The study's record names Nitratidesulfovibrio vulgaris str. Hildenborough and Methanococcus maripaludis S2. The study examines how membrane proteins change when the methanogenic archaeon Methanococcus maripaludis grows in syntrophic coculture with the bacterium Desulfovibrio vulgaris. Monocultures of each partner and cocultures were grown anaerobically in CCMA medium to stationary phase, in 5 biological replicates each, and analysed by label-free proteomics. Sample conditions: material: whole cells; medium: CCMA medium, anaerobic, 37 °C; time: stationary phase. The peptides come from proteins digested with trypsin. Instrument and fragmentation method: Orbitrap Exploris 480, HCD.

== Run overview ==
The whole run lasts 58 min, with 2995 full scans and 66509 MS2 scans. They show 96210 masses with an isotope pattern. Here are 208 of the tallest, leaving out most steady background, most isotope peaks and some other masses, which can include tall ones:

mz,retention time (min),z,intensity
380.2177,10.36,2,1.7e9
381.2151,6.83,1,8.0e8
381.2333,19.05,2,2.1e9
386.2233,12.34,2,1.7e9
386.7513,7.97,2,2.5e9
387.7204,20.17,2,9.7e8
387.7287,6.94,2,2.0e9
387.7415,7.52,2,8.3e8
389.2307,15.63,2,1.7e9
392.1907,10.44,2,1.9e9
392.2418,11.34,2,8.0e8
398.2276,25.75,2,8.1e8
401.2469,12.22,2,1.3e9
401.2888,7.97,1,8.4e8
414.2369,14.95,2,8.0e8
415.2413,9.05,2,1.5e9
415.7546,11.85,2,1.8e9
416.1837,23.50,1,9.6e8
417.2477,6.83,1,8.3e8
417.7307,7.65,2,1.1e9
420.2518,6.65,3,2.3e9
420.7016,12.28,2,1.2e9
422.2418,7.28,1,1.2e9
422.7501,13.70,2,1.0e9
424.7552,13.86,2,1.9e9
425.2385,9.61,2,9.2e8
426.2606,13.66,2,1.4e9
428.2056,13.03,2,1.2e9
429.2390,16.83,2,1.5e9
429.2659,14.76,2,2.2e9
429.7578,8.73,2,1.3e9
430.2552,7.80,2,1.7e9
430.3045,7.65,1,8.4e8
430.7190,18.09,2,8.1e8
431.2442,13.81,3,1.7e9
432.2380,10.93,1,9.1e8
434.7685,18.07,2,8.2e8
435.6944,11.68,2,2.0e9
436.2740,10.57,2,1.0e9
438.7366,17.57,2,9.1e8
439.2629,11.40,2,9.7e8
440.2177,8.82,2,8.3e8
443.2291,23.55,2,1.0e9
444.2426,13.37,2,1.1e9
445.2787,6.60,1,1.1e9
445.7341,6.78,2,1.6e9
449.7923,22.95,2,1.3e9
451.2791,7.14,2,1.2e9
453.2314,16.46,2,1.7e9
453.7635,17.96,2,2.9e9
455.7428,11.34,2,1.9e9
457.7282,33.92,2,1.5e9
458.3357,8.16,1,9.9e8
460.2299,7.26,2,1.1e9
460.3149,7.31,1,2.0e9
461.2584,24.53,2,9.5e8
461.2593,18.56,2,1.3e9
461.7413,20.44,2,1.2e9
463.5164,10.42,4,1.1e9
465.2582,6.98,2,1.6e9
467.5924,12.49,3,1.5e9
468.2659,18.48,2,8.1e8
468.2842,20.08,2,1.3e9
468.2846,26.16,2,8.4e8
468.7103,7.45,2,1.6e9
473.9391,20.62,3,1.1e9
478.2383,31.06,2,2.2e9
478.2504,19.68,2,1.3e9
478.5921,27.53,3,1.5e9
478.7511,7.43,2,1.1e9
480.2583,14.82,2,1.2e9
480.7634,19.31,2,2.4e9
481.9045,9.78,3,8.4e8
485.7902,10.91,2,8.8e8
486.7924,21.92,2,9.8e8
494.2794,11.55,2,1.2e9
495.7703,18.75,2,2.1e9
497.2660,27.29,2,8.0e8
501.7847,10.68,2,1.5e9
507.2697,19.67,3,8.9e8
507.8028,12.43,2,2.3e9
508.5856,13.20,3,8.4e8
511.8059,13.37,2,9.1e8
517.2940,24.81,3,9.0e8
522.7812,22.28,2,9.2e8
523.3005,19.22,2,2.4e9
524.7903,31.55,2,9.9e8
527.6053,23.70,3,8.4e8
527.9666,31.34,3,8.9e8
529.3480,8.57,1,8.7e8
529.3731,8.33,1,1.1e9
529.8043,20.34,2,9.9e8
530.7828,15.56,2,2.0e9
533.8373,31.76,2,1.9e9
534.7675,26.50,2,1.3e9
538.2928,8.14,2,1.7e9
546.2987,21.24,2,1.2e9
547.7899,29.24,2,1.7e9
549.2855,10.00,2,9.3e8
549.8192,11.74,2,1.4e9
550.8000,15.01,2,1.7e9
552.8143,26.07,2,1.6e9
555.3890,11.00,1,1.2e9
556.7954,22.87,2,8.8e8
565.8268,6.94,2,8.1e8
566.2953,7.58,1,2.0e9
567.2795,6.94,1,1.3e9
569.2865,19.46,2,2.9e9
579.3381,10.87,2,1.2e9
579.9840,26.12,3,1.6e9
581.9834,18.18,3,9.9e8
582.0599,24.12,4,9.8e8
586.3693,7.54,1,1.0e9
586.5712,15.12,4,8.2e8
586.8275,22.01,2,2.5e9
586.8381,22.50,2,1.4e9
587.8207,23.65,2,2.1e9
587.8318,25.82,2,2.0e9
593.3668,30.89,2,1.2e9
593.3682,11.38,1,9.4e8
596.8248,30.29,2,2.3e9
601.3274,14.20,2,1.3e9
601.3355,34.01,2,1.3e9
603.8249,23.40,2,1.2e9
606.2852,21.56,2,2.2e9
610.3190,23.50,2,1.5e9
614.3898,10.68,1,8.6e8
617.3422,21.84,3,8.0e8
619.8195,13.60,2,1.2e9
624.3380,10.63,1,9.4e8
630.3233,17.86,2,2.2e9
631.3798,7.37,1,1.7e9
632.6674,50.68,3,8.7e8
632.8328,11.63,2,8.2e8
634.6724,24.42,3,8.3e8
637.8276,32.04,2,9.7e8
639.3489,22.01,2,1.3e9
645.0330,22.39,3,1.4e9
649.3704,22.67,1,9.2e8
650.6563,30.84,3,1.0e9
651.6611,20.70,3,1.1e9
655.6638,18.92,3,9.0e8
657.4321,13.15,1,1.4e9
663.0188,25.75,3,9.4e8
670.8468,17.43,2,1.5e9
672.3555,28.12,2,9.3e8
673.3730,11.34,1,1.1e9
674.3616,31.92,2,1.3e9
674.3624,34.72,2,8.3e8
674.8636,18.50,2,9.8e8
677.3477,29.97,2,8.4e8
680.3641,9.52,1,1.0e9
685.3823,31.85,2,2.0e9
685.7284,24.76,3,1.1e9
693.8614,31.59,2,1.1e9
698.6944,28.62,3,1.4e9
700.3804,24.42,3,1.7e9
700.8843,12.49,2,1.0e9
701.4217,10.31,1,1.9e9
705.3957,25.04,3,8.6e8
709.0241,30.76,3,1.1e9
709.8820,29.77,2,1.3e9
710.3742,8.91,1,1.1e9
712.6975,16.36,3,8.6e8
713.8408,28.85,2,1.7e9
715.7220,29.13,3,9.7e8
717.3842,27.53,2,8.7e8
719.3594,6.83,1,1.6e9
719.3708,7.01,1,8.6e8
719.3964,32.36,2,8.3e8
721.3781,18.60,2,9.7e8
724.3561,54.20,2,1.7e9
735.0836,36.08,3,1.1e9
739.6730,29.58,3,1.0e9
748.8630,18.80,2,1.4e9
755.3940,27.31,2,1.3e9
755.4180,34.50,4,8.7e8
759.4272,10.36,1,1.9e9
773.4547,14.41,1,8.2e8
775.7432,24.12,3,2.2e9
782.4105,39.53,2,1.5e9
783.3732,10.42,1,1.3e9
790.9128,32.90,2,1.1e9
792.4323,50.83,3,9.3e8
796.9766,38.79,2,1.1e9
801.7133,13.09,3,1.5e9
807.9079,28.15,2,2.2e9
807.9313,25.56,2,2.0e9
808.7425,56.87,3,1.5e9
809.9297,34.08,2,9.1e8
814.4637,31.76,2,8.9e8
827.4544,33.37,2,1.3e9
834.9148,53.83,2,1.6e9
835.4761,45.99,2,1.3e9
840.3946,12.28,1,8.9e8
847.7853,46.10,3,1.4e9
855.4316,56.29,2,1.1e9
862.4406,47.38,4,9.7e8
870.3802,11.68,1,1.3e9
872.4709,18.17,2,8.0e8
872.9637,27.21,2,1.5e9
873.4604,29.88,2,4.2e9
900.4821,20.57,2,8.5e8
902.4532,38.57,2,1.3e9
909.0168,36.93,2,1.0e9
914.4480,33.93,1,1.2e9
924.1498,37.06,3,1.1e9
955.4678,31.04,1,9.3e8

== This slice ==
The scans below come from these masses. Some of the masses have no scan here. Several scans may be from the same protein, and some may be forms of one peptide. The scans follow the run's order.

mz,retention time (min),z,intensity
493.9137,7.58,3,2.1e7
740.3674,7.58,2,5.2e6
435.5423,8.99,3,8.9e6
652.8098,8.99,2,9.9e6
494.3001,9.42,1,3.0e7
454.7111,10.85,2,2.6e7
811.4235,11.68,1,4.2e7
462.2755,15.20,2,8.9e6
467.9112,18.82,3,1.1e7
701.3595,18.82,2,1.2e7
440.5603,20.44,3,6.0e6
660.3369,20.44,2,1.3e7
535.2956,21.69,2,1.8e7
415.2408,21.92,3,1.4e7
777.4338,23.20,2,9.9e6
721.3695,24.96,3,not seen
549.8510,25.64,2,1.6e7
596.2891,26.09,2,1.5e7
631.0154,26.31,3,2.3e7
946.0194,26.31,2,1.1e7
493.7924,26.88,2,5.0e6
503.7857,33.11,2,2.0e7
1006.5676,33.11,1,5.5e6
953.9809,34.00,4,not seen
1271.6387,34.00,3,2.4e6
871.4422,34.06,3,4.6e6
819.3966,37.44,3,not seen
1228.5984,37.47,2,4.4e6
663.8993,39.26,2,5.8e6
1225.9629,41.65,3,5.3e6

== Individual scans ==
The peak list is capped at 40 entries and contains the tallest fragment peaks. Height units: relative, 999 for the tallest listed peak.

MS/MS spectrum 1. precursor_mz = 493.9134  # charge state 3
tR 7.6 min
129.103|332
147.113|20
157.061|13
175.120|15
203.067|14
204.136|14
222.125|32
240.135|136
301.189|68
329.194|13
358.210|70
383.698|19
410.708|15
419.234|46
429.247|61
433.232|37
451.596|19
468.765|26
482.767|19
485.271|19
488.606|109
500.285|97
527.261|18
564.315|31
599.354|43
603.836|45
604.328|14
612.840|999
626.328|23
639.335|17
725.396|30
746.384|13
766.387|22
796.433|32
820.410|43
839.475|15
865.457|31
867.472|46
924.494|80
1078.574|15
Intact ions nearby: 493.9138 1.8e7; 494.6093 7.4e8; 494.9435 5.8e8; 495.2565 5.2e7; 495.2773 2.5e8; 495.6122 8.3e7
Annotated peaks: 175.120 [y1 +R]; 329.194 [y3 +PG]; 820.410 [y7]; 410.708 [y7 2+]; 639.335 [y11 2+]; 203.067 [b2 +SD]
Ranked matches: {"SDDTLKPHQEPGR": "good, 90%"}
Source protein: Oxidoreductase, selenocysteine-containing (DVU_2471, Q728Y1, Nitratidesulfovibrio vulgaris)

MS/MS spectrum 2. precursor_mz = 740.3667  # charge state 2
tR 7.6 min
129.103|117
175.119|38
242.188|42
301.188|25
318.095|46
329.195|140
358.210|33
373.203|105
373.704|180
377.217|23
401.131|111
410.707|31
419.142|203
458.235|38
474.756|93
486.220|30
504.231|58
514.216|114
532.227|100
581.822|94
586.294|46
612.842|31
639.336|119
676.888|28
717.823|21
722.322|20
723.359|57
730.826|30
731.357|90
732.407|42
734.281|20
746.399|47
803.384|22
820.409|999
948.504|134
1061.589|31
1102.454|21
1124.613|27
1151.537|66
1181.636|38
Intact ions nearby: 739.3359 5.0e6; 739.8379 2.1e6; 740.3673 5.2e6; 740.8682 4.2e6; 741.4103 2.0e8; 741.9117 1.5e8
The same neutral mass as scan 1, at another charge and at about the same time. The peaks in common include that scan's y1, y3, y7, y7 2+ and y11 2+.
Annotated peaks: 175.119 [y1 +R]; 329.195 [y3 +PG]; 458.235 [y4 +E]; 586.294 [y5 +Q]; 723.359 [y6 +H]; 820.409 [y7 +P]; 410.707 [y7 2+]; 948.504 [y8 +K]; 474.756 [y8 2+]; 1061.589 [y9 +L]; 581.822 [y10 2+ +T]; 639.336 [y11 2+ +D]; 318.095 [b3 +SDD]; 419.142 [b4 +T]; 532.227 [b5 +L]; 1151.537 [b10]; 803.384 [y7-NH3]; 401.131 [b4-H2O]; 514.216 [b5-H2O]; 504.231 [a5]; 731.357 [p-H2O 2+]; 242.188 [int. LK]
Ranked matches: {"SDDTLKPHQEPGR": "firm, 99%"}
Source protein: Oxidoreductase, selenocysteine-containing (DVU_2471, Q728Y1, Nitratidesulfovibrio vulgaris)

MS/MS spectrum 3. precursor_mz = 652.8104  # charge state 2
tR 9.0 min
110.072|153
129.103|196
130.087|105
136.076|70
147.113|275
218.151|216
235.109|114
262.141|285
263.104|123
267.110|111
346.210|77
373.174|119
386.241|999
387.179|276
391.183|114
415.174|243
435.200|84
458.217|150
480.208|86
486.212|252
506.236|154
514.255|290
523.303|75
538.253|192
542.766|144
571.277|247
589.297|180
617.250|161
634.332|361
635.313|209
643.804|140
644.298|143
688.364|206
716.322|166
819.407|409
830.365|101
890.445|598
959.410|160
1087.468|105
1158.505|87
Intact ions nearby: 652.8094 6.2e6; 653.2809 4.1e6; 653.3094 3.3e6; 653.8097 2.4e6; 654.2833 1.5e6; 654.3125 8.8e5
Annotated peaks: 147.113 [y1 +K]; 218.151 [y2 +A]; 346.210 [y3 +Q]; 589.297 [y5 +NE]; 688.364 [y6 +V]; 819.407 [y7 +M]; 890.445 [y8 +A]; 514.255 [y9 2+ +H]; 542.766 [y10 2+ +G]; 571.277 [y11 2+ +G]; 415.174 [b4]; 486.212 [b5 +A]; 617.250 [b6 +M]; 716.322 [b7 +V]; 830.365 [b8 +N]; 959.410 [b9 +E]; 480.208 [b9 2+]; 1087.468 [b10 +Q]; 1158.505 [b11 +A]; 129.103 [y1-H2O]; 130.087 [y1-NH3]; 387.179 [a4]; 458.217 [a5]; 643.804 [p-H2O 2+]; 644.298 [p-NH3 2+]; 110.072 [Imm-H]; 136.076 [Imm-Y]
Ranked matches: {"YGGHAMVNEQAK": "firm, 99%"}
Source protein: Acetylglutamate kinase (argB, Q6M154, Methanococcus maripaludis)

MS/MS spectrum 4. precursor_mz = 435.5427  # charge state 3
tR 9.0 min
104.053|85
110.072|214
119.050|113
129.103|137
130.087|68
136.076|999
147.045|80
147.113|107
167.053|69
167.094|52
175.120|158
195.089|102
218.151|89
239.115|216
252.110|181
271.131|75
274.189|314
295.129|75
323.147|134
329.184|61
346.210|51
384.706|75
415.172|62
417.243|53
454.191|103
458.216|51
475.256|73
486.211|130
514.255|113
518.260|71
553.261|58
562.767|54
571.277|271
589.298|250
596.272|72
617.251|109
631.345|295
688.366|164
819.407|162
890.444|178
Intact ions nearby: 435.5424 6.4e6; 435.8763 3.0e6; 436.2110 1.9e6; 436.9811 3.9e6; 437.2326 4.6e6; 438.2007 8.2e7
The same neutral mass as scan 3, at another charge and at about the same time. Shared peaks include scan 3's y2, y3, y5, y6, y7, y8, y9 2+ and y11 2+.
Annotated peaks: 147.113 [y1 +K]; 218.151 [y2 +A]; 346.210 [y3 +Q]; 475.256 [y4 +E]; 589.298 [y5 +N]; 688.366 [y6 +V]; 819.407 [y7 +M]; 890.444 [y8 +A]; 514.255 [y9 2+ +H]; 571.277 [y11 2+ +GG]; 415.172 [b4]; 486.211 [b5 +A]; 617.251 [b6 +M]; 129.103 [y1-H2O]; 130.087 [y1-NH3]; 329.184 [y3-NH3]; 562.767 [y11-NH3 2+]; 458.216 [a5]; 167.094 [int. GH-CO]; 195.089 [int. GH]; 252.110 [int. GGH]; 323.147 [int. GGHA]; 104.053 [Imm-M]; 110.072 [Imm-H]; 136.076 [Imm-Y]
Ranked matches: {"YGGHAMVNEQAK": "firm, 99%"}
Source protein: Acetylglutamate kinase (argB, Q6M154, Methanococcus maripaludis)

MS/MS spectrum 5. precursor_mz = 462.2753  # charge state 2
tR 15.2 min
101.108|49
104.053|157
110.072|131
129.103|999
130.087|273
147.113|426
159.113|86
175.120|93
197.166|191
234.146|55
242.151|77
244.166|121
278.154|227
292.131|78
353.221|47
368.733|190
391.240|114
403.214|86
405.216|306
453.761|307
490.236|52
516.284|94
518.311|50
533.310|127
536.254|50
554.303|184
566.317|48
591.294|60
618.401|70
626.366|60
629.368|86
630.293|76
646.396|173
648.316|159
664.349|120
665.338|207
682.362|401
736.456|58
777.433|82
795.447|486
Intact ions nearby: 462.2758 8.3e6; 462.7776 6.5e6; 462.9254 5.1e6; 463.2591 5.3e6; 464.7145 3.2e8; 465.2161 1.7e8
Annotated peaks: 147.113 [y1 +K]; 278.154 [y2 +M]; 391.240 [y3 +L]; 554.303 [y4 +Y]; 682.362 [y5 +Q]; 795.447 [y6 +I]; 533.310 [b4]; 646.396 [b5 +L]; 777.433 [b6 +M]; 129.103 [y1-H2O]; 130.087 [y1-NH3]; 665.338 [y5-NH3]; 353.221 [b3-NH3]; 516.284 [b4-NH3]; 629.368 [b5-NH3]; 101.108 [a1]; 618.401 [a5]; 453.761 [p-NH3 2+]; 242.151 [int. IQ]; 292.131 [int. QY]; 405.216 [int. IQY]; 536.254 [int. QYLM]; 104.053 [Imm-M]
Ranked matches: {"KIQYLMK": "firm, 99%"}
Source protein: Acetylglutamate kinase (argB, Q6M154, Methanococcus maripaludis)
Further peaks fit a co-eluting peptide: VKVNANIGTSPMR (3+), giving 175.120 [y1]; 403.214 [y3]; 591.294 [y5]; 626.366 [b6]; 648.316 [y6]

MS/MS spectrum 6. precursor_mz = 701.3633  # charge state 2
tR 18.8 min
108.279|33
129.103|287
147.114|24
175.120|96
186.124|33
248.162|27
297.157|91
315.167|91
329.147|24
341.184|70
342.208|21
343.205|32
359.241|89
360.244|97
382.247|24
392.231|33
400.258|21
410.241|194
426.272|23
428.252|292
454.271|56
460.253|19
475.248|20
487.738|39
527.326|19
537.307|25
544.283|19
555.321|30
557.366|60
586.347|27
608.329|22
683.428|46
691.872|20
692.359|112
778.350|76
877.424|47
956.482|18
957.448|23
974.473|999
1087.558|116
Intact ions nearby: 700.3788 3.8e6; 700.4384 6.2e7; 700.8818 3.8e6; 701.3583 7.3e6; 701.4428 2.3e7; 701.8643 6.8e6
Annotated peaks: 175.120 [y1 +R]; 475.248 [y3 +WN]; 778.350 [y6 +SSE]; 877.424 [y7 +V]; 974.473 [y8 +P]; 487.738 [y8 2+]; 1087.558 [y9 +L]; 544.283 [y9 2+]; 608.329 [y10 2+ +K]; 315.167 [b3 +EGK]; 428.252 [b4 +L]; 957.448 [y8-NH3]; 297.157 [b3-H2O]; 410.241 [b4-H2O]; 400.258 [a4]; 692.359 [p-H2O 2+]; 186.124 [int. GK]
Ranked matches: {"EGKLPVSSEWNR": "firm, 99%"}
Source protein: Oxidoreductase, selenocysteine-containing (DVU_2471, Q728Y1, Nitratidesulfovibrio vulgaris)

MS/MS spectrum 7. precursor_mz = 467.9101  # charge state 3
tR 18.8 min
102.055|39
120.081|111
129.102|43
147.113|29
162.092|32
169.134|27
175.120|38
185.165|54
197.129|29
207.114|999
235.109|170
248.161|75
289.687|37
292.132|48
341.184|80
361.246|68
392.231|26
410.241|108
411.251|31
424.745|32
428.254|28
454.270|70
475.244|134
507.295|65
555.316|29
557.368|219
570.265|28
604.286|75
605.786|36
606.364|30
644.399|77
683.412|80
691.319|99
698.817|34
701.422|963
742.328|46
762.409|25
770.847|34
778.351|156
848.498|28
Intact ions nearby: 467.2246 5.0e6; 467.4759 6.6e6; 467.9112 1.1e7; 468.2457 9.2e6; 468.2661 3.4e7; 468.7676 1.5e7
Same neutral mass as scan 6, in a different charge state and at about the same time. Recurring here: that scan's b4, y1, y3 and y6.
Annotated peaks: 175.120 [y1 +R]; 475.244 [y3 +WN]; 604.286 [y4 +E]; 691.319 [y5 +S]; 778.351 [y6 +S]; 428.254 [b4]; 410.241 [b4-H2O]; 507.295 [b5-H2O]; 606.364 [b6-H2O]; 102.055 [a1]
Ranked matches: {"EGKLPVSSEWNR": "firm, 99%"}
Source protein: Oxidoreductase, selenocysteine-containing (DVU_2471, Q728Y1, Nitratidesulfovibrio vulgaris)
Further peaks fit a co-eluting peptide: SFGSPVITK (2+), giving 147.113 [y1]; 235.109 [b2]; 248.161 [y2]; 292.132 [b3]; 361.246 [y3]; 557.368 [y5]; 644.399 [y6]; 701.422 [y7]

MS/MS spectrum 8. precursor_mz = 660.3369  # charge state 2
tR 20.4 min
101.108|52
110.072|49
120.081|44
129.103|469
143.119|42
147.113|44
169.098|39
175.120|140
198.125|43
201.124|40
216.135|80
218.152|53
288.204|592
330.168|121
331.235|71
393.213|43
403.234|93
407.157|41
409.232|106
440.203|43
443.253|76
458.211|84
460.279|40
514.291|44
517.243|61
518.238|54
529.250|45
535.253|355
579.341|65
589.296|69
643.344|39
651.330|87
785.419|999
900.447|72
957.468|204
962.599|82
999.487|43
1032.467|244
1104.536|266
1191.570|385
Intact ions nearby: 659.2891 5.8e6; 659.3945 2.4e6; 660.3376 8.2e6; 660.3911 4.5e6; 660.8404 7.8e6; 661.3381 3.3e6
Annotated peaks: 175.120 [y1 +R]; 288.204 [y2 +L]; 403.234 [y3 +D]; 589.296 [y5 +AD]; 785.419 [y7 +PV]; 393.213 [y7 2+]; 900.447 [y8 +D]; 957.468 [y9 +G]; 1104.536 [y10 +F]; 1191.570 [y11 +S]; 216.135 [b2 +KS]; 535.253 [b5 +FGD]; 1032.467 [b10]; 198.125 [b2-H2O]; 517.243 [b5-H2O]; 101.108 [a1]; 651.330 [p-H2O 2+]; 407.157 [int. SFGD]; 120.081 [Imm-F]
Ranked matches: {"KSFGDPVADDLR": "firm, 99%"}
Source protein: Oxidoreductase, selenocysteine-containing (DVU_2471, Q728Y1, Nitratidesulfovibrio vulgaris)

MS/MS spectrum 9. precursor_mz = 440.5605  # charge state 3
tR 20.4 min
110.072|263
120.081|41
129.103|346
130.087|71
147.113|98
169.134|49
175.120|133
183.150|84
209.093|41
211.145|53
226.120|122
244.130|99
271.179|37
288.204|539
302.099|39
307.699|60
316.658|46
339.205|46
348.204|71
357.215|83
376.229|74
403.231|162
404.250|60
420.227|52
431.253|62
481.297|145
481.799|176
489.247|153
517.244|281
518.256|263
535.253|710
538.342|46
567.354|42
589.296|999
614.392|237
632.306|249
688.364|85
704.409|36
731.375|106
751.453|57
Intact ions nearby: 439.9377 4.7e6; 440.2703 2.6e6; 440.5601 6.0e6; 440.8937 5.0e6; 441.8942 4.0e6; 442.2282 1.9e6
The same neutral mass as scan 8, at another charge and at about the same time. Recurring here: scan 8's b5, y1, y2, y3 and y5.
Annotated peaks: 175.120 [y1 +R]; 288.204 [y2 +L]; 403.231 [y3 +D]; 518.256 [y4 +D]; 589.296 [y5 +A]; 688.364 [y6 +V]; 420.227 [b4]; 535.253 [b5 +D]; 632.306 [b6 +P]; 316.658 [b6 2+]; 731.375 [b7 +V]; 271.179 [y2-NH3]; 517.244 [b5-H2O]; 302.099 [int. ADD]; 120.081 [Imm-F]
Ranked matches: {"KSFGDPVADDLR": "firm, 99%"}
Source protein: Oxidoreductase, selenocysteine-containing (DVU_2471, Q728Y1, Nitratidesulfovibrio vulgaris)
Further peaks fit a co-eluting peptide: DKIPLHPLSGIK (3+), giving 147.113 [y1]; 244.130 [b2]; 357.215 [b3]; 404.250 [y4]; 567.354 [b5]; 614.392 [y6]; 704.409 [b6]; 751.453 [y7]

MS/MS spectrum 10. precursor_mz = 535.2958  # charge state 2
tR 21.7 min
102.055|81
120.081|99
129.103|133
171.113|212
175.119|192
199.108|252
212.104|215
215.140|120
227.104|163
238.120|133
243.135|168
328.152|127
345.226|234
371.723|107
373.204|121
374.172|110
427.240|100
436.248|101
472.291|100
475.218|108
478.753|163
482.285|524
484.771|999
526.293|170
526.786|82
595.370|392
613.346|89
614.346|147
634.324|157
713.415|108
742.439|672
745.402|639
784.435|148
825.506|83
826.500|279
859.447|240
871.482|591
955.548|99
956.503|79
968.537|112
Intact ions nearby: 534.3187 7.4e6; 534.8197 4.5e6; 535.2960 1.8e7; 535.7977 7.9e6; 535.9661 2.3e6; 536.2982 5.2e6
Annotated peaks: 175.119 [y1 +R]; 345.226 [y3 +GL]; 482.285 [y4 +H]; 595.370 [y5 +I]; 742.439 [y6 +F]; 371.723 [y6 2+]; 871.482 [y7 +E]; 436.248 [y7 2+]; 968.537 [y8 +P]; 484.771 [y8 2+]; 199.108 [b2 +TP]; 328.152 [b3 +E]; 475.218 [b4 +F]; 427.240 [y7-H2O 2+]; 171.113 [a2]; 526.293 [p-H2O 2+]; 526.786 [p-NH3 2+]; 227.104 [int. PE]; 374.172 [int. PEF]; 102.055 [Imm-E]; 120.081 [Imm-F]
Ranked matches: {"TPEFIHGLR": "firm, 99%"}
Source protein: Acetylglutamate kinase (argB, Q6M154, Methanococcus maripaludis)

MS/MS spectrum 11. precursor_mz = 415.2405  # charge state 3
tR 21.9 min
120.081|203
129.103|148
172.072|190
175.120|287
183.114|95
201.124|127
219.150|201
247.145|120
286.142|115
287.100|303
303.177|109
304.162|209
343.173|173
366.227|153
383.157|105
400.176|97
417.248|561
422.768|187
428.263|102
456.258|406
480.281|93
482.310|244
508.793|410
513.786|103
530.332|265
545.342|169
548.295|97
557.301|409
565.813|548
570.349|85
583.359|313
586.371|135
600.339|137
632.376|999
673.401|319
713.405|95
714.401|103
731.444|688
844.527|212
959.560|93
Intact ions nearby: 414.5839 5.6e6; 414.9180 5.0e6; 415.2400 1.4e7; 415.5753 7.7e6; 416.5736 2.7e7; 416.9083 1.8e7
Annotated peaks: 175.120 [y1 +R]; 304.162 [y2 +E]; 417.248 [y3 +L]; 545.342 [y4 +K]; 632.376 [y5 +S]; 731.444 [y6 +V]; 366.227 [y6 2+]; 844.527 [y7 +I]; 422.768 [y7 2+]; 959.560 [y8 +D]; 480.281 [y8 2+]; 508.793 [y9 2+ +G]; 565.813 [y10 2+ +N]; 557.301 [y10-NH3 2+]; 383.157 [b4-NH3]; 172.072 [int. NG]; 286.142 [int. GDI]; 287.100 [int. NGD]
Ranked matches: {"INGDIVSKLER": "firm, 99%"}
Source protein: Acetylglutamate kinase (argB, Q6M154, Methanococcus maripaludis)
Further peaks fit a co-eluting peptide: RGEIISGIIQR (3+), giving 303.177 [y2]; 343.173 [b3]; 456.258 [b4]; 586.371 [y5]; 673.401 [y6]

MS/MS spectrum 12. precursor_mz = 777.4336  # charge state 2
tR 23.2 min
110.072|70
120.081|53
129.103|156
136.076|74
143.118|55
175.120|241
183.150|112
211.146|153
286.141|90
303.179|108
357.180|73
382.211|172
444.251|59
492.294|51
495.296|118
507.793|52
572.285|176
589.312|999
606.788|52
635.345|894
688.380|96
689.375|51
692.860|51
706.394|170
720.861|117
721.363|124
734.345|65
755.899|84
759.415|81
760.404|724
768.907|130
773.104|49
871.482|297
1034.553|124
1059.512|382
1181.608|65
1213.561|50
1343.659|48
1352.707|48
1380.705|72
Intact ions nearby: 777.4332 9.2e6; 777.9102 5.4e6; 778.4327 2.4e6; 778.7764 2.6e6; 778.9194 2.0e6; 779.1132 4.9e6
Annotated peaks: -
Ranked matches: no peptide assigned

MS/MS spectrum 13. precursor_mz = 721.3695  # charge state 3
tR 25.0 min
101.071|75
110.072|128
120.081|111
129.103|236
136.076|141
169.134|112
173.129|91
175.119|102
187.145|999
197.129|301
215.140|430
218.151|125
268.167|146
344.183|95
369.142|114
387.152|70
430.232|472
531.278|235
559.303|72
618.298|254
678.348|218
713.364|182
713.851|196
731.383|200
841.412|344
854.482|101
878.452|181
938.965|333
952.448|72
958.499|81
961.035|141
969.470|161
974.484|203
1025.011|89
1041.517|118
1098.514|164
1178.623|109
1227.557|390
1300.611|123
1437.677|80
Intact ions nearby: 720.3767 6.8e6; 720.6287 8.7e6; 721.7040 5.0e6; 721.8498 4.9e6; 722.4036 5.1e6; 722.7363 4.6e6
Annotated peaks: 175.119 [y1 +R]; 618.298 [y5]; 731.383 [y6 +L]; 878.452 [y7 +F]; 1041.517 [y8 +Y]; 1300.611 [y11 +GAM]; 1437.677 [y12 +H]; 938.965 [y16 2+]; 974.484 [y17 2+ +A]; 1025.011 [y18 2+ +T]; 215.140 [b2 +LT]; 197.129 [b2-H2O]; 268.167 [b3-H2O]; 187.145 [a2]; 101.071 [Imm-Q]; 110.072 [Imm-H]; 120.081 [Imm-F]; 136.076 [Imm-Y]
Ranked matches: {"LTAPVDKHGAMYFLNQNSR": "firm, 99%"}
Source protein: Oxidoreductase, selenocysteine-containing (DVU_2471, Q728Y1, Nitratidesulfovibrio vulgaris)

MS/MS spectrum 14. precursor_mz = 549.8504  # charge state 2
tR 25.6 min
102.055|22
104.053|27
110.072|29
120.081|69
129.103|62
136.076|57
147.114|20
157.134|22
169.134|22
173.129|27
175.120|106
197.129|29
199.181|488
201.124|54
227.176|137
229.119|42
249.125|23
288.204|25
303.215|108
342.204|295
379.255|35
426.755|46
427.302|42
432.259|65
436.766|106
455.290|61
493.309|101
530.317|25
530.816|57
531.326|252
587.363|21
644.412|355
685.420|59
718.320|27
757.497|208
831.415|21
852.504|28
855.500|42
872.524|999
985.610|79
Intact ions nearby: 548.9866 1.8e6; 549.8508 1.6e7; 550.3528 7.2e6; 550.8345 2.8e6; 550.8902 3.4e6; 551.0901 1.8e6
Annotated peaks: 175.120 [y1 +R]; 303.215 [y2 +K]; 432.259 [y3 +E]; 531.326 [y4 +V]; 644.412 [y5 +L]; 757.497 [y6 +I]; 379.255 [y6 2+]; 872.524 [y7 +D]; 436.766 [y7 2+]; 985.610 [y8 +I]; 493.309 [y8 2+]; 227.176 [b2 +LI]; 342.204 [b3 +D]; 455.290 [b4 +I]; 855.500 [y7-NH3]; 199.181 [a2]; 201.124 [int. ID-CO]; 229.119 [int. ID]; 102.055 [Imm-E]
Ranked matches: {"LIDILVEKR": "firm, 99%"}
Source protein: Acetylglutamate kinase (argB, Q6M154, Methanococcus maripaludis)

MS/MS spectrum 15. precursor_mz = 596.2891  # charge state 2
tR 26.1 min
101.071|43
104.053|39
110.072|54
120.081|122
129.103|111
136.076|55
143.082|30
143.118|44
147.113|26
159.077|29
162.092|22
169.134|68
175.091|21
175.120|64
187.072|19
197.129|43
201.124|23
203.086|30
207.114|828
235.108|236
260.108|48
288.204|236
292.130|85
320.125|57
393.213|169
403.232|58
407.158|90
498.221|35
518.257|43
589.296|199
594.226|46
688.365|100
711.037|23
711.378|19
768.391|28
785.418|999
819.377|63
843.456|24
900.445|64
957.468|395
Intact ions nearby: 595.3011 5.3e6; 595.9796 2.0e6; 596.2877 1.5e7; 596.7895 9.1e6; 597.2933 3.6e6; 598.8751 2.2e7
Compared with scan 8, the neutral mass is about 128.10 Da lighter. Shared peaks include that scan's y1, y2, y3, y5, y7, y7 2+, y8 and y9. Shifted by that mass: that scan's b5 to 407.158 (b4 here).
Annotated peaks: 175.120 [y1 +R]; 288.204 [y2 +L]; 403.232 [y3 +D]; 518.257 [y4 +D]; 589.296 [y5 +A]; 688.365 [y6 +V]; 785.418 [y7 +P]; 393.213 [y7 2+]; 900.445 [y8 +D]; 957.468 [y9 +G]; 235.108 [b2 +SF]; 292.130 [b3 +G]; 407.158 [b4 +D]; 768.391 [y7-NH3]; 207.114 [a2]; 159.077 [int. AD-CO]; 169.134 [int. PV-CO]; 187.072 [int. AD]; 197.129 [int. PV]; 320.125 [int. FGD]; 498.221 [int. PVADD]; 120.081 [Imm-F]
Ranked matches: {"SFGDPVADDLR": "firm, 99%"}
Source protein: Oxidoreductase, selenocysteine-containing (DVU_2471, Q728Y1, Nitratidesulfovibrio vulgaris)

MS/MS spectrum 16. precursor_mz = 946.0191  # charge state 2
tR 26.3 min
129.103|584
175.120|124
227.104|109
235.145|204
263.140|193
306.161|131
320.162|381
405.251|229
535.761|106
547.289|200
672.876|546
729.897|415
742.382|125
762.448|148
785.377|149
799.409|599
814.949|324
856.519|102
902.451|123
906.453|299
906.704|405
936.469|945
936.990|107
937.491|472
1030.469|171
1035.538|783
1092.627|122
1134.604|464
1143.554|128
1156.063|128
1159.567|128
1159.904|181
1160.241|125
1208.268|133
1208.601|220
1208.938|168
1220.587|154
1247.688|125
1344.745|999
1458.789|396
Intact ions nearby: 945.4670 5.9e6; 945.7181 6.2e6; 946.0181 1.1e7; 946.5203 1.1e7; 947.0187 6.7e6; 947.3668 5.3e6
Annotated peaks: 175.120 [y1 +R]; 742.382 [y7]; 799.409 [y8 +G]; 936.469 [y9 +H]; 1035.538 [y10 +V]; 1134.604 [y11 +V]; 1247.688 [y12 +I]; 1344.745 [y13 +P]; 672.876 [y13 2+]; 1458.789 [y14 +N]; 729.897 [y14 2+]; 814.949 [y16 2+ +GI]; 263.140 [b2 +YV]; 320.162 [b3 +G]; 547.289 [b5 +IN]; 1092.627 [b10]; 235.145 [a2]; 227.104 [int. PE]
Ranked matches: {"YVGINPIVVHGGGPEINR": "firm, 99%"}
Source protein: Acetylglutamate kinase (argB, Q6M154, Methanococcus maripaludis)

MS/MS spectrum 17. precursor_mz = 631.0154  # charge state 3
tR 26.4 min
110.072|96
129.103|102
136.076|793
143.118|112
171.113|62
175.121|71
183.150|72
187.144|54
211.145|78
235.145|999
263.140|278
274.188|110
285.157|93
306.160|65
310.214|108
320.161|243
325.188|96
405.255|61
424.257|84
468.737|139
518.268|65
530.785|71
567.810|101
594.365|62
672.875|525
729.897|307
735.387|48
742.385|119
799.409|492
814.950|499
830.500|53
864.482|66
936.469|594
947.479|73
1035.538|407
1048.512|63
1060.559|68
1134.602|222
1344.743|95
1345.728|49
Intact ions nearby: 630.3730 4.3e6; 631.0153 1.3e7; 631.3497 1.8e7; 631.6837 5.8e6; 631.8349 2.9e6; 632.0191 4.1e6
Same neutral mass as scan 16, at another charge and at about the same time. Shared peaks include that scan's y8, y9, y10, y11, y13, y13 2+, y14 2+ and y16 2+.
Annotated peaks: 175.121 [y1 +R]; 742.385 [y7]; 799.409 [y8 +G]; 936.469 [y9 +H]; 468.737 [y9 2+]; 1035.538 [y10 +V]; 518.268 [y10 2+]; 1134.602 [y11 +V]; 567.810 [y11 2+]; 1344.743 [y13 +PI]; 672.875 [y13 2+]; 729.897 [y14 2+ +N]; 814.950 [y16 2+ +GI]; 864.482 [y17 2+ +V]; 263.140 [b2 +YV]; 320.161 [b3 +G]; 306.160 [y5-NH3 2+]; 235.145 [a2]; 143.118 [int. GI-CO]; 171.113 [int. GI]; 183.150 [int. PI-CO]; 211.145 [int. PI]; 285.157 [int. GIN]; 310.214 [int. PIV]; 325.188 [int. INP]; 424.257 [int. NPIV]; 110.072 [Imm-H]; 136.076 [Imm-Y]
Ranked matches: {"YVGINPIVVHGGGPEINR": "firm, 99%"}
Source protein: Acetylglutamate kinase (argB, Q6M154, Methanococcus maripaludis)

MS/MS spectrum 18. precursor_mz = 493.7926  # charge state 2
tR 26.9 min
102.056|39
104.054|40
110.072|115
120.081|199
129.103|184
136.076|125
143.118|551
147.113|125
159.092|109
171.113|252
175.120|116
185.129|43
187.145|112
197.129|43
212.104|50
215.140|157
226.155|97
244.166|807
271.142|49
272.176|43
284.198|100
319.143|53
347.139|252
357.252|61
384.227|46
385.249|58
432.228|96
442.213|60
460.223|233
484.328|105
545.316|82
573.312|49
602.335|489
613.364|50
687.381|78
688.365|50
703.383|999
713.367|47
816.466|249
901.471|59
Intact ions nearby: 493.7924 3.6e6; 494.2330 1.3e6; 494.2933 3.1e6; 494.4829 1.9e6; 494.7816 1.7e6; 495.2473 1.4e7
Annotated peaks: 147.113 [y1 +K]; 244.166 [y2 +P]; 357.252 [y3 +I]; 545.316 [y5 +GM]; 602.335 [y6 +G]; 703.383 [y7 +T]; 816.466 [y8 +I]; 171.113 [b2 +GL]; 284.198 [b3 +I]; 385.249 [b4 +T]; 129.103 [y1-H2O]; 226.155 [y2-H2O]; 143.118 [a2]; 187.145 [int. IT-CO]; 197.129 [int. IT-H2O]; 215.140 [int. IT]; 347.139 [int. TGGM]; 104.054 [Imm-M]
Ranked matches: {"GLITGGMIPK": "firm, 99%"}
Source protein: Acetylglutamate kinase (argB, Q6M154, Methanococcus maripaludis)

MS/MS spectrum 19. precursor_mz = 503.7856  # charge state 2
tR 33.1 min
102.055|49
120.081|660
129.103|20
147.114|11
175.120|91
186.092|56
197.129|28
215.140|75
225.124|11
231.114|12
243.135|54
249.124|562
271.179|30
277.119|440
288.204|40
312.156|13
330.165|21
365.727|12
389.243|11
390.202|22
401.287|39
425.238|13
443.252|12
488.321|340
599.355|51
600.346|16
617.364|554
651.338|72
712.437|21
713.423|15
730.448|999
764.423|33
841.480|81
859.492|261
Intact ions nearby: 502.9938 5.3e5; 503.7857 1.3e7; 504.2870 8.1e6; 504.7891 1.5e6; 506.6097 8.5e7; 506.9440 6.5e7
Annotated peaks: 175.120 [y1 +R]; 288.204 [y2 +I]; 401.287 [y3 +I]; 488.321 [y4 +S]; 617.364 [y5 +E]; 730.448 [y6 +I]; 365.727 [y6 2+]; 859.492 [y7 +E]; 277.119 [b2 +FE]; 390.202 [b3 +I]; 271.179 [y2-NH3]; 599.355 [y5-H2O]; 712.437 [y6-H2O]; 713.423 [y6-NH3]; 841.480 [y7-H2O]; 249.124 [a2]; 215.140 [int. EI-CO]; 225.124 [int. EI-H2O]; 243.135 [int. EI]; 312.156 [int. IES-H2O]; 330.165 [int. IES]; 443.252 [int. IESI]; 102.055 [Imm-E]; 120.081 [Imm-F]
Ranked matches: {"FEIESIIR": "firm, 99%"}
Source protein: Oxidoreductase, selenocysteine-containing (DVU_2471, Q728Y1, Nitratidesulfovibrio vulgaris)

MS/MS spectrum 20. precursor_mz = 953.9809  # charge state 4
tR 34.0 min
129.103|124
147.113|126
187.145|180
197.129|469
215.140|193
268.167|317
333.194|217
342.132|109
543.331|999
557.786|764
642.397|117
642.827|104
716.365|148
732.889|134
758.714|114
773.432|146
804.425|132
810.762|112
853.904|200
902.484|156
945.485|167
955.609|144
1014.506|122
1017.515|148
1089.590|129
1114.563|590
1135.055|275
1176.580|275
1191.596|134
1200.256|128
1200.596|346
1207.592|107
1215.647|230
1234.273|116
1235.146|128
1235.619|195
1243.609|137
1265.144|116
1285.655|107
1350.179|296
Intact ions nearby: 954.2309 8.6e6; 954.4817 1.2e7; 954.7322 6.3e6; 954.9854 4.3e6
Annotated peaks: 147.113 [y1 +K]; 333.194 [y2 +W]; 543.331 [y4 +PL]; 642.397 [y5 +V]; 902.484 [y7 +EM]; 1017.515 [y8 +D]; 1114.563 [y9 +P]; 557.786 [y9 2+]; 1243.609 [y10 +E]; 1135.055 [y19 2+]; 1191.596 [y20 2+ +L]; 1265.144 [y21 2+ +F]; 1176.580 [y30 3+]; 1200.256 [y31 3+ +A]; 215.140 [b2 +LT]; 642.827 [b12 2+]; 716.365 [b13 2+ +F]; 1285.655 [b23 2+]; 1350.179 [b24 2+ +E]; 129.103 [y1-H2O]; 197.129 [b2-H2O]; 268.167 [b3-H2O]; 187.145 [a2]; 342.132 [int. EPD]; 1200.596 [y31 3+ 13C]
Ranked matches: {"LTAPVDKHGAMYFLNQNSREPVTEPDEMVPLWK": "good, 90%"}
Source protein: Oxidoreductase, selenocysteine-containing (DVU_2471, Q728Y1, Nitratidesulfovibrio vulgaris)

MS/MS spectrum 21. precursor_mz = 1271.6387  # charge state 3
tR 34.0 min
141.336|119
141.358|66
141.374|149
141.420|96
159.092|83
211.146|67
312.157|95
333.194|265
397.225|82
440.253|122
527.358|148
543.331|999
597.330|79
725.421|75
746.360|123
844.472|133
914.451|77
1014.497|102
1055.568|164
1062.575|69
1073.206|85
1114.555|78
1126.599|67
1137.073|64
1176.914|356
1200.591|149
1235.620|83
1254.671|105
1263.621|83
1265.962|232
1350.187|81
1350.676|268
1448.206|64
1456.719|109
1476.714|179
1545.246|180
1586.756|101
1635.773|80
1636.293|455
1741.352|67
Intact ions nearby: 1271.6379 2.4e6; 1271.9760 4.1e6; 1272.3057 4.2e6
Same neutral mass as scan 20, at another charge and at about the same time. The peaks in common include scan 20's b24 2+, y2, y4 and y9.
Annotated peaks: 333.194 [y2 +WK]; 543.331 [y4 +PL]; 1114.555 [y9]; 597.330 [b6]; 725.421 [b7 +K]; 1137.073 [b20 2+]; 1350.187 [b24 2+]; 1635.773 [b29 2+]; 844.472 [b8-H2O]; 1265.962 [p-NH3 3+]; 312.157 [int. PVD]; 397.225 [int. PLW]; 440.253 [int. PVDK]; 159.092 [Imm-W]
Ranked matches: {"LTAPVDKHGAMYFLNQNSREPVTEPDEMVPLWK": "tentative, 60%"}
Source protein: Oxidoreductase, selenocysteine-containing (DVU_2471, Q728Y1, Nitratidesulfovibrio vulgaris), if the peptide is right

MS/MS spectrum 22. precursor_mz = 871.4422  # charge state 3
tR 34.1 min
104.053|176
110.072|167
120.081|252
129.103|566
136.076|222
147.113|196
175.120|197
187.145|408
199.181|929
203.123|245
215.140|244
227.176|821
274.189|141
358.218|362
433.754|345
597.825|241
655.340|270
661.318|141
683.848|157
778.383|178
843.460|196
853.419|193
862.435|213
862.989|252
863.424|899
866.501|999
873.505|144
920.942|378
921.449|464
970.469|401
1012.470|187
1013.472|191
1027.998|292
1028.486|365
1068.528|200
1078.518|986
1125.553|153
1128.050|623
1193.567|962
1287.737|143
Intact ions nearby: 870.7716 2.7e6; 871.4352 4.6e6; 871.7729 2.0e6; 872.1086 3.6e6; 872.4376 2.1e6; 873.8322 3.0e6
Annotated peaks: 175.120 [y1 +R]; 866.501 [y7]; 433.754 [y7 2+]; 597.825 [y10 2+ +VND]; 655.340 [y11 2+ +D]; 778.383 [y13 2+ +MD]; 863.424 [y15 2+ +GI]; 920.942 [y16 2+ +D]; 970.469 [y17 2+ +V]; 1027.998 [y18 2+ +D]; 1078.518 [y19 2+ +T]; 1128.050 [y20 2+ +V]; 1193.567 [y21 2+ +M]; 227.176 [b2 +LI]; 358.218 [b3 +M]; 199.181 [a2]; 187.145 [int. TL-CO]; 215.140 [int. TL]; 104.053 [Imm-M]; 110.072 [Imm-H]; 921.449 [y16 2+ 13C]
Ranked matches: {"LIMVTDVDGIMDDVNDPSTLHRR": "firm, 99%"}
Source protein: Acetylglutamate kinase (argB, Q6M154, Methanococcus maripaludis)

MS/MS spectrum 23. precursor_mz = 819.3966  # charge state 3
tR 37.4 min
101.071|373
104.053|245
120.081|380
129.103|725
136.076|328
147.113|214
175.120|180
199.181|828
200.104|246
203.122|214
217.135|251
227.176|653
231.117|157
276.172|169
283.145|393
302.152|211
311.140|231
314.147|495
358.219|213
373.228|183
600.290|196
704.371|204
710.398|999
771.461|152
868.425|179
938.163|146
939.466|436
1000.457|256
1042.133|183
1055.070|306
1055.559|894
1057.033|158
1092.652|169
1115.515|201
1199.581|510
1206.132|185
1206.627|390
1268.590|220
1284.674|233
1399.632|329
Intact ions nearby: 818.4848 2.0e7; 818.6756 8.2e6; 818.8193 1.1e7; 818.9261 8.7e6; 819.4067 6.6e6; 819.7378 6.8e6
Compared with scan 22, the neutral mass is about 156.14 Da lighter. Shared peaks include that scan's b2, b3 and y1. Moved by the same mass, divided by the ion's charge: scan 22's y19 2+ to 1000.457 (y18 2+ here), y21 2+ to 1115.515 (y20 2+ here).
Annotated peaks: 175.120 [y1 +R]; 710.398 [y6]; 939.466 [y8 +ND]; 1268.590 [y11 +DDV]; 1399.632 [y12 +M]; 1000.457 [y18 2+]; 1115.515 [y20 2+ +MV]; 227.176 [b2 +LI]; 358.219 [b3 +M]; 199.181 [a2]; 104.053 [Imm-M]
Ranked matches: {"LIMVTDVDGIMDDVNDPSTLHR": "good, 90%"}
Source protein: Acetylglutamate kinase (argB, Q6M154, Methanococcus maripaludis)

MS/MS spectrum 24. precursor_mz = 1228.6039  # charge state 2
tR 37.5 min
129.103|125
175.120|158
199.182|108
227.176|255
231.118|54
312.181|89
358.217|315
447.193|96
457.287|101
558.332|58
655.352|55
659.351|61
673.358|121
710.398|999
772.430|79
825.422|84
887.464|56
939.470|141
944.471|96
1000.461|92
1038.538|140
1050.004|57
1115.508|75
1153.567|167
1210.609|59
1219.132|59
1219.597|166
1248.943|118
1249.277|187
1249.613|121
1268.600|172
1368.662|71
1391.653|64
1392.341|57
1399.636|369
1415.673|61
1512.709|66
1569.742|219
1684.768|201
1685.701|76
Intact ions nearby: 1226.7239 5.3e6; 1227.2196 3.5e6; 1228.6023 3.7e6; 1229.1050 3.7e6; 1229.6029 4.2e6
The same neutral mass as scan 23, in a different charge state and at about the same time. The peaks in common include that scan's b3, y1, y6, y8, y11, y12, y18 2+ and y20 2+.
Annotated peaks: 175.120 [y1 +R]; 312.181 [y2 +H]; 710.398 [y6]; 825.422 [y7 +D]; 939.470 [y8 +N]; 1038.538 [y9 +V]; 1153.567 [y10 +D]; 1268.600 [y11 +D]; 1399.636 [y12 +M]; 1512.709 [y13 +I]; 1569.742 [y14 +G]; 1684.768 [y15 +D]; 1000.461 [y18 2+ +TDV]; 1050.004 [y19 2+ +V]; 1115.508 [y20 2+ +M]; 227.176 [b2 +LI]; 358.217 [b3 +M]; 457.287 [b4 +V]; 558.332 [b5 +T]; 673.358 [b6 +D]; 772.430 [b7 +V]; 887.464 [b8 +D]; 944.471 [b9 +G]; 655.352 [b6-H2O]; 199.182 [a2]; 1219.597 [p-H2O 2+]; 231.118 [int. MV]; 447.193 [int. MVTD]
Ranked matches: {"LIMVTDVDGIMDDVNDPSTLHR": "firm, 99%"}
Source protein: Acetylglutamate kinase (argB, Q6M154, Methanococcus maripaludis)

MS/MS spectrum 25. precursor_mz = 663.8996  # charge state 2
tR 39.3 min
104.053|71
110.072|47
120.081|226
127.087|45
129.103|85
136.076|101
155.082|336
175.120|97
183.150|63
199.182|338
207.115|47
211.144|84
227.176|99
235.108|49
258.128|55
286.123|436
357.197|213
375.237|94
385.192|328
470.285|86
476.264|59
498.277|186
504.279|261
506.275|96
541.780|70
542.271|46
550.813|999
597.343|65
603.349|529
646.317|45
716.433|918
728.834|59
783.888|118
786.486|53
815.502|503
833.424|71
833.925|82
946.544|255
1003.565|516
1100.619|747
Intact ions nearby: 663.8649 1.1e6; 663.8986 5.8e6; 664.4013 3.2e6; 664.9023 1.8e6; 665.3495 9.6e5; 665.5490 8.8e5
Annotated peaks: 175.120 [y1 +R]; 375.237 [y3 +TV]; 504.279 [y4 +E]; 603.349 [y5 +V]; 716.433 [y6 +L]; 815.502 [y7 +V]; 946.544 [y8 +M]; 1003.565 [y9 +G]; 1100.619 [y10 +P]; 550.813 [y10 2+]; 227.176 [b2 +LL]; 199.182 [a2]; 127.087 [int. PG-CO]; 155.082 [int. PG]; 183.150 [int. LP-CO]; 211.144 [int. LP]; 286.123 [int. PGM]; 385.192 [int. PGMV]; 498.277 [int. PGMVL]; 597.343 [int. PGMVLV]; 104.053 [Imm-M]
Ranked matches: {"LLPGMVLVETVR": "firm, 99%"}
Source protein: Putative signal transduction protein (Dvul_1873, A0A0H3A999, Nitratidesulfovibrio vulgaris)

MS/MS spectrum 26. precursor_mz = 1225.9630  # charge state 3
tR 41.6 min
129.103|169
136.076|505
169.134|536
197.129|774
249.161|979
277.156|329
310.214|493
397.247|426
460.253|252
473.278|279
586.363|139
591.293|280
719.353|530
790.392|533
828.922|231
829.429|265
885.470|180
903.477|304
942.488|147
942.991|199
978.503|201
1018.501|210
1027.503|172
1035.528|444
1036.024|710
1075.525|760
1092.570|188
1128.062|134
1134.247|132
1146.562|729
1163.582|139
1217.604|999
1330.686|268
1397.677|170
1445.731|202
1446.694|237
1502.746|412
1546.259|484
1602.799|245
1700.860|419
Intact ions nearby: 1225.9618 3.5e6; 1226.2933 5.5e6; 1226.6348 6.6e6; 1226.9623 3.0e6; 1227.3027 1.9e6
Annotated peaks: 460.253 [y4]; 591.293 [y5 +M]; 719.353 [y7 +GA]; 790.392 [y8 +A]; 903.477 [y9 +I]; 1018.501 [y10 +D]; 1075.525 [y11 +G]; 1146.562 [y12 +A]; 1217.604 [y13 +A]; 1330.686 [y14 +I]; 277.156 [b2 +YI]; 473.278 [b4 +PV]; 586.363 [b5 +I]; 129.103 [y1-H2O]; 249.161 [a2]; 169.134 [int. PV-CO]; 197.129 [int. PV]; 310.214 [int. IPV]; 397.247 [int. PVIS]; 136.076 [Imm-Y]
Ranked matches: {"YIPVISPIGVDHQGNDLNLNADIAAGDIAGAMNAQK": "good, 90%"}
Source protein: Acetylglutamate kinase (argB, Q6M154, Methanococcus maripaludis)

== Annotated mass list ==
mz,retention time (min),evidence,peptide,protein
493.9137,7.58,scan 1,SDDTLKPHQEPGR,"Oxidoreductase, selenocysteine-containing (Q728Y1)"
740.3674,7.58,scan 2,SDDTLKPHQEPGR,"Oxidoreductase, selenocysteine-containing (Q728Y1)"
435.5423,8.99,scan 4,YGGHAMVNEQAK,argB
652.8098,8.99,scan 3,YGGHAMVNEQAK,argB
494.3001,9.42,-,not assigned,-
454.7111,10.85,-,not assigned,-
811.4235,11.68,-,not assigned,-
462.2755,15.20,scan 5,KIQYLMK,argB
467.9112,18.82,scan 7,EGKLPVSSEWNR,"Oxidoreductase, selenocysteine-containing (Q728Y1)"
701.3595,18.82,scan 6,EGKLPVSSEWNR,"Oxidoreductase, selenocysteine-containing (Q728Y1)"
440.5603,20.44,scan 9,KSFGDPVADDLR,"Oxidoreductase, selenocysteine-containing (Q728Y1)"
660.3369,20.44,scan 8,KSFGDPVADDLR,"Oxidoreductase, selenocysteine-containing (Q728Y1)"
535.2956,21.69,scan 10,TPEFIHGLR,argB
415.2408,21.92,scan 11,INGDIVSKLER,argB
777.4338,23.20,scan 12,not assigned,-
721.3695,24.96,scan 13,LTAPVDKHGAMYFLNQNSR,"Oxidoreductase, selenocysteine-containing (Q728Y1)"
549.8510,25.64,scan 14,LIDILVEKR,argB
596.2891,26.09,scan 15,SFGDPVADDLR,"Oxidoreductase, selenocysteine-containing (Q728Y1)"
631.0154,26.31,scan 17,YVGINPIVVHGGGPEINR,argB
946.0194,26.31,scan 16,YVGINPIVVHGGGPEINR,argB
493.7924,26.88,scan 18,GLITGGMIPK,argB
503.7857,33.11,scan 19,FEIESIIR,"Oxidoreductase, selenocysteine-containing (Q728Y1)"
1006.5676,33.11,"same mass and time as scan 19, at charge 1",FEIESIIR,"Oxidoreductase, selenocysteine-containing (Q728Y1)"
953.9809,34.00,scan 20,LTAPVDKHGAMYFLNQNSREPVTEPDEMVPLWK,"Oxidoreductase, selenocysteine-containing (Q728Y1)"
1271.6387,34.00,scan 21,LTAPVDKHGAMYFLNQNSREPVTEPDEMVPLWK (uncertain),"Oxidoreductase, selenocysteine-containing (Q728Y1), if the peptide is right"
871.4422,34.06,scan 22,LIMVTDVDGIMDDVNDPSTLHRR,argB
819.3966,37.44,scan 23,LIMVTDVDGIMDDVNDPSTLHR,argB
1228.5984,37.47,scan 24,LIMVTDVDGIMDDVNDPSTLHR,argB
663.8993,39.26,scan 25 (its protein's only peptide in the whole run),LLPGMVLVETVR,Putative signal transduction protein (A0A0H3A999) (rests on one peptide)
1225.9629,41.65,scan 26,YIPVISPIGVDHQGNDLNLNADIAAGDIAGAMNAQK,argB

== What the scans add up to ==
- Scans 1, 2, 6, 7, 8, 9, 13, 15, 19 and 20: 7 peptides of Oxidoreductase, selenocysteine-containing (DVU_2471, Q728Y1, Nitratidesulfovibrio vulgaris). These scans cover residues 2-14, 157-189, 264-271, 279-290 and 307-318 of its 432 residues. Scan 21 may belong here too.
- Scans 3, 4, 5, 10, 11, 14, 16, 17, 18, 22, 23, 24 and 26: 10 peptides of Acetylglutamate kinase (argB, Q6M154, Methanococcus maripaludis). These scans cover residues 29-40, 52-69, 77-85, 103-113, 134-140, 162-229 and 242-251 of its 294 residues.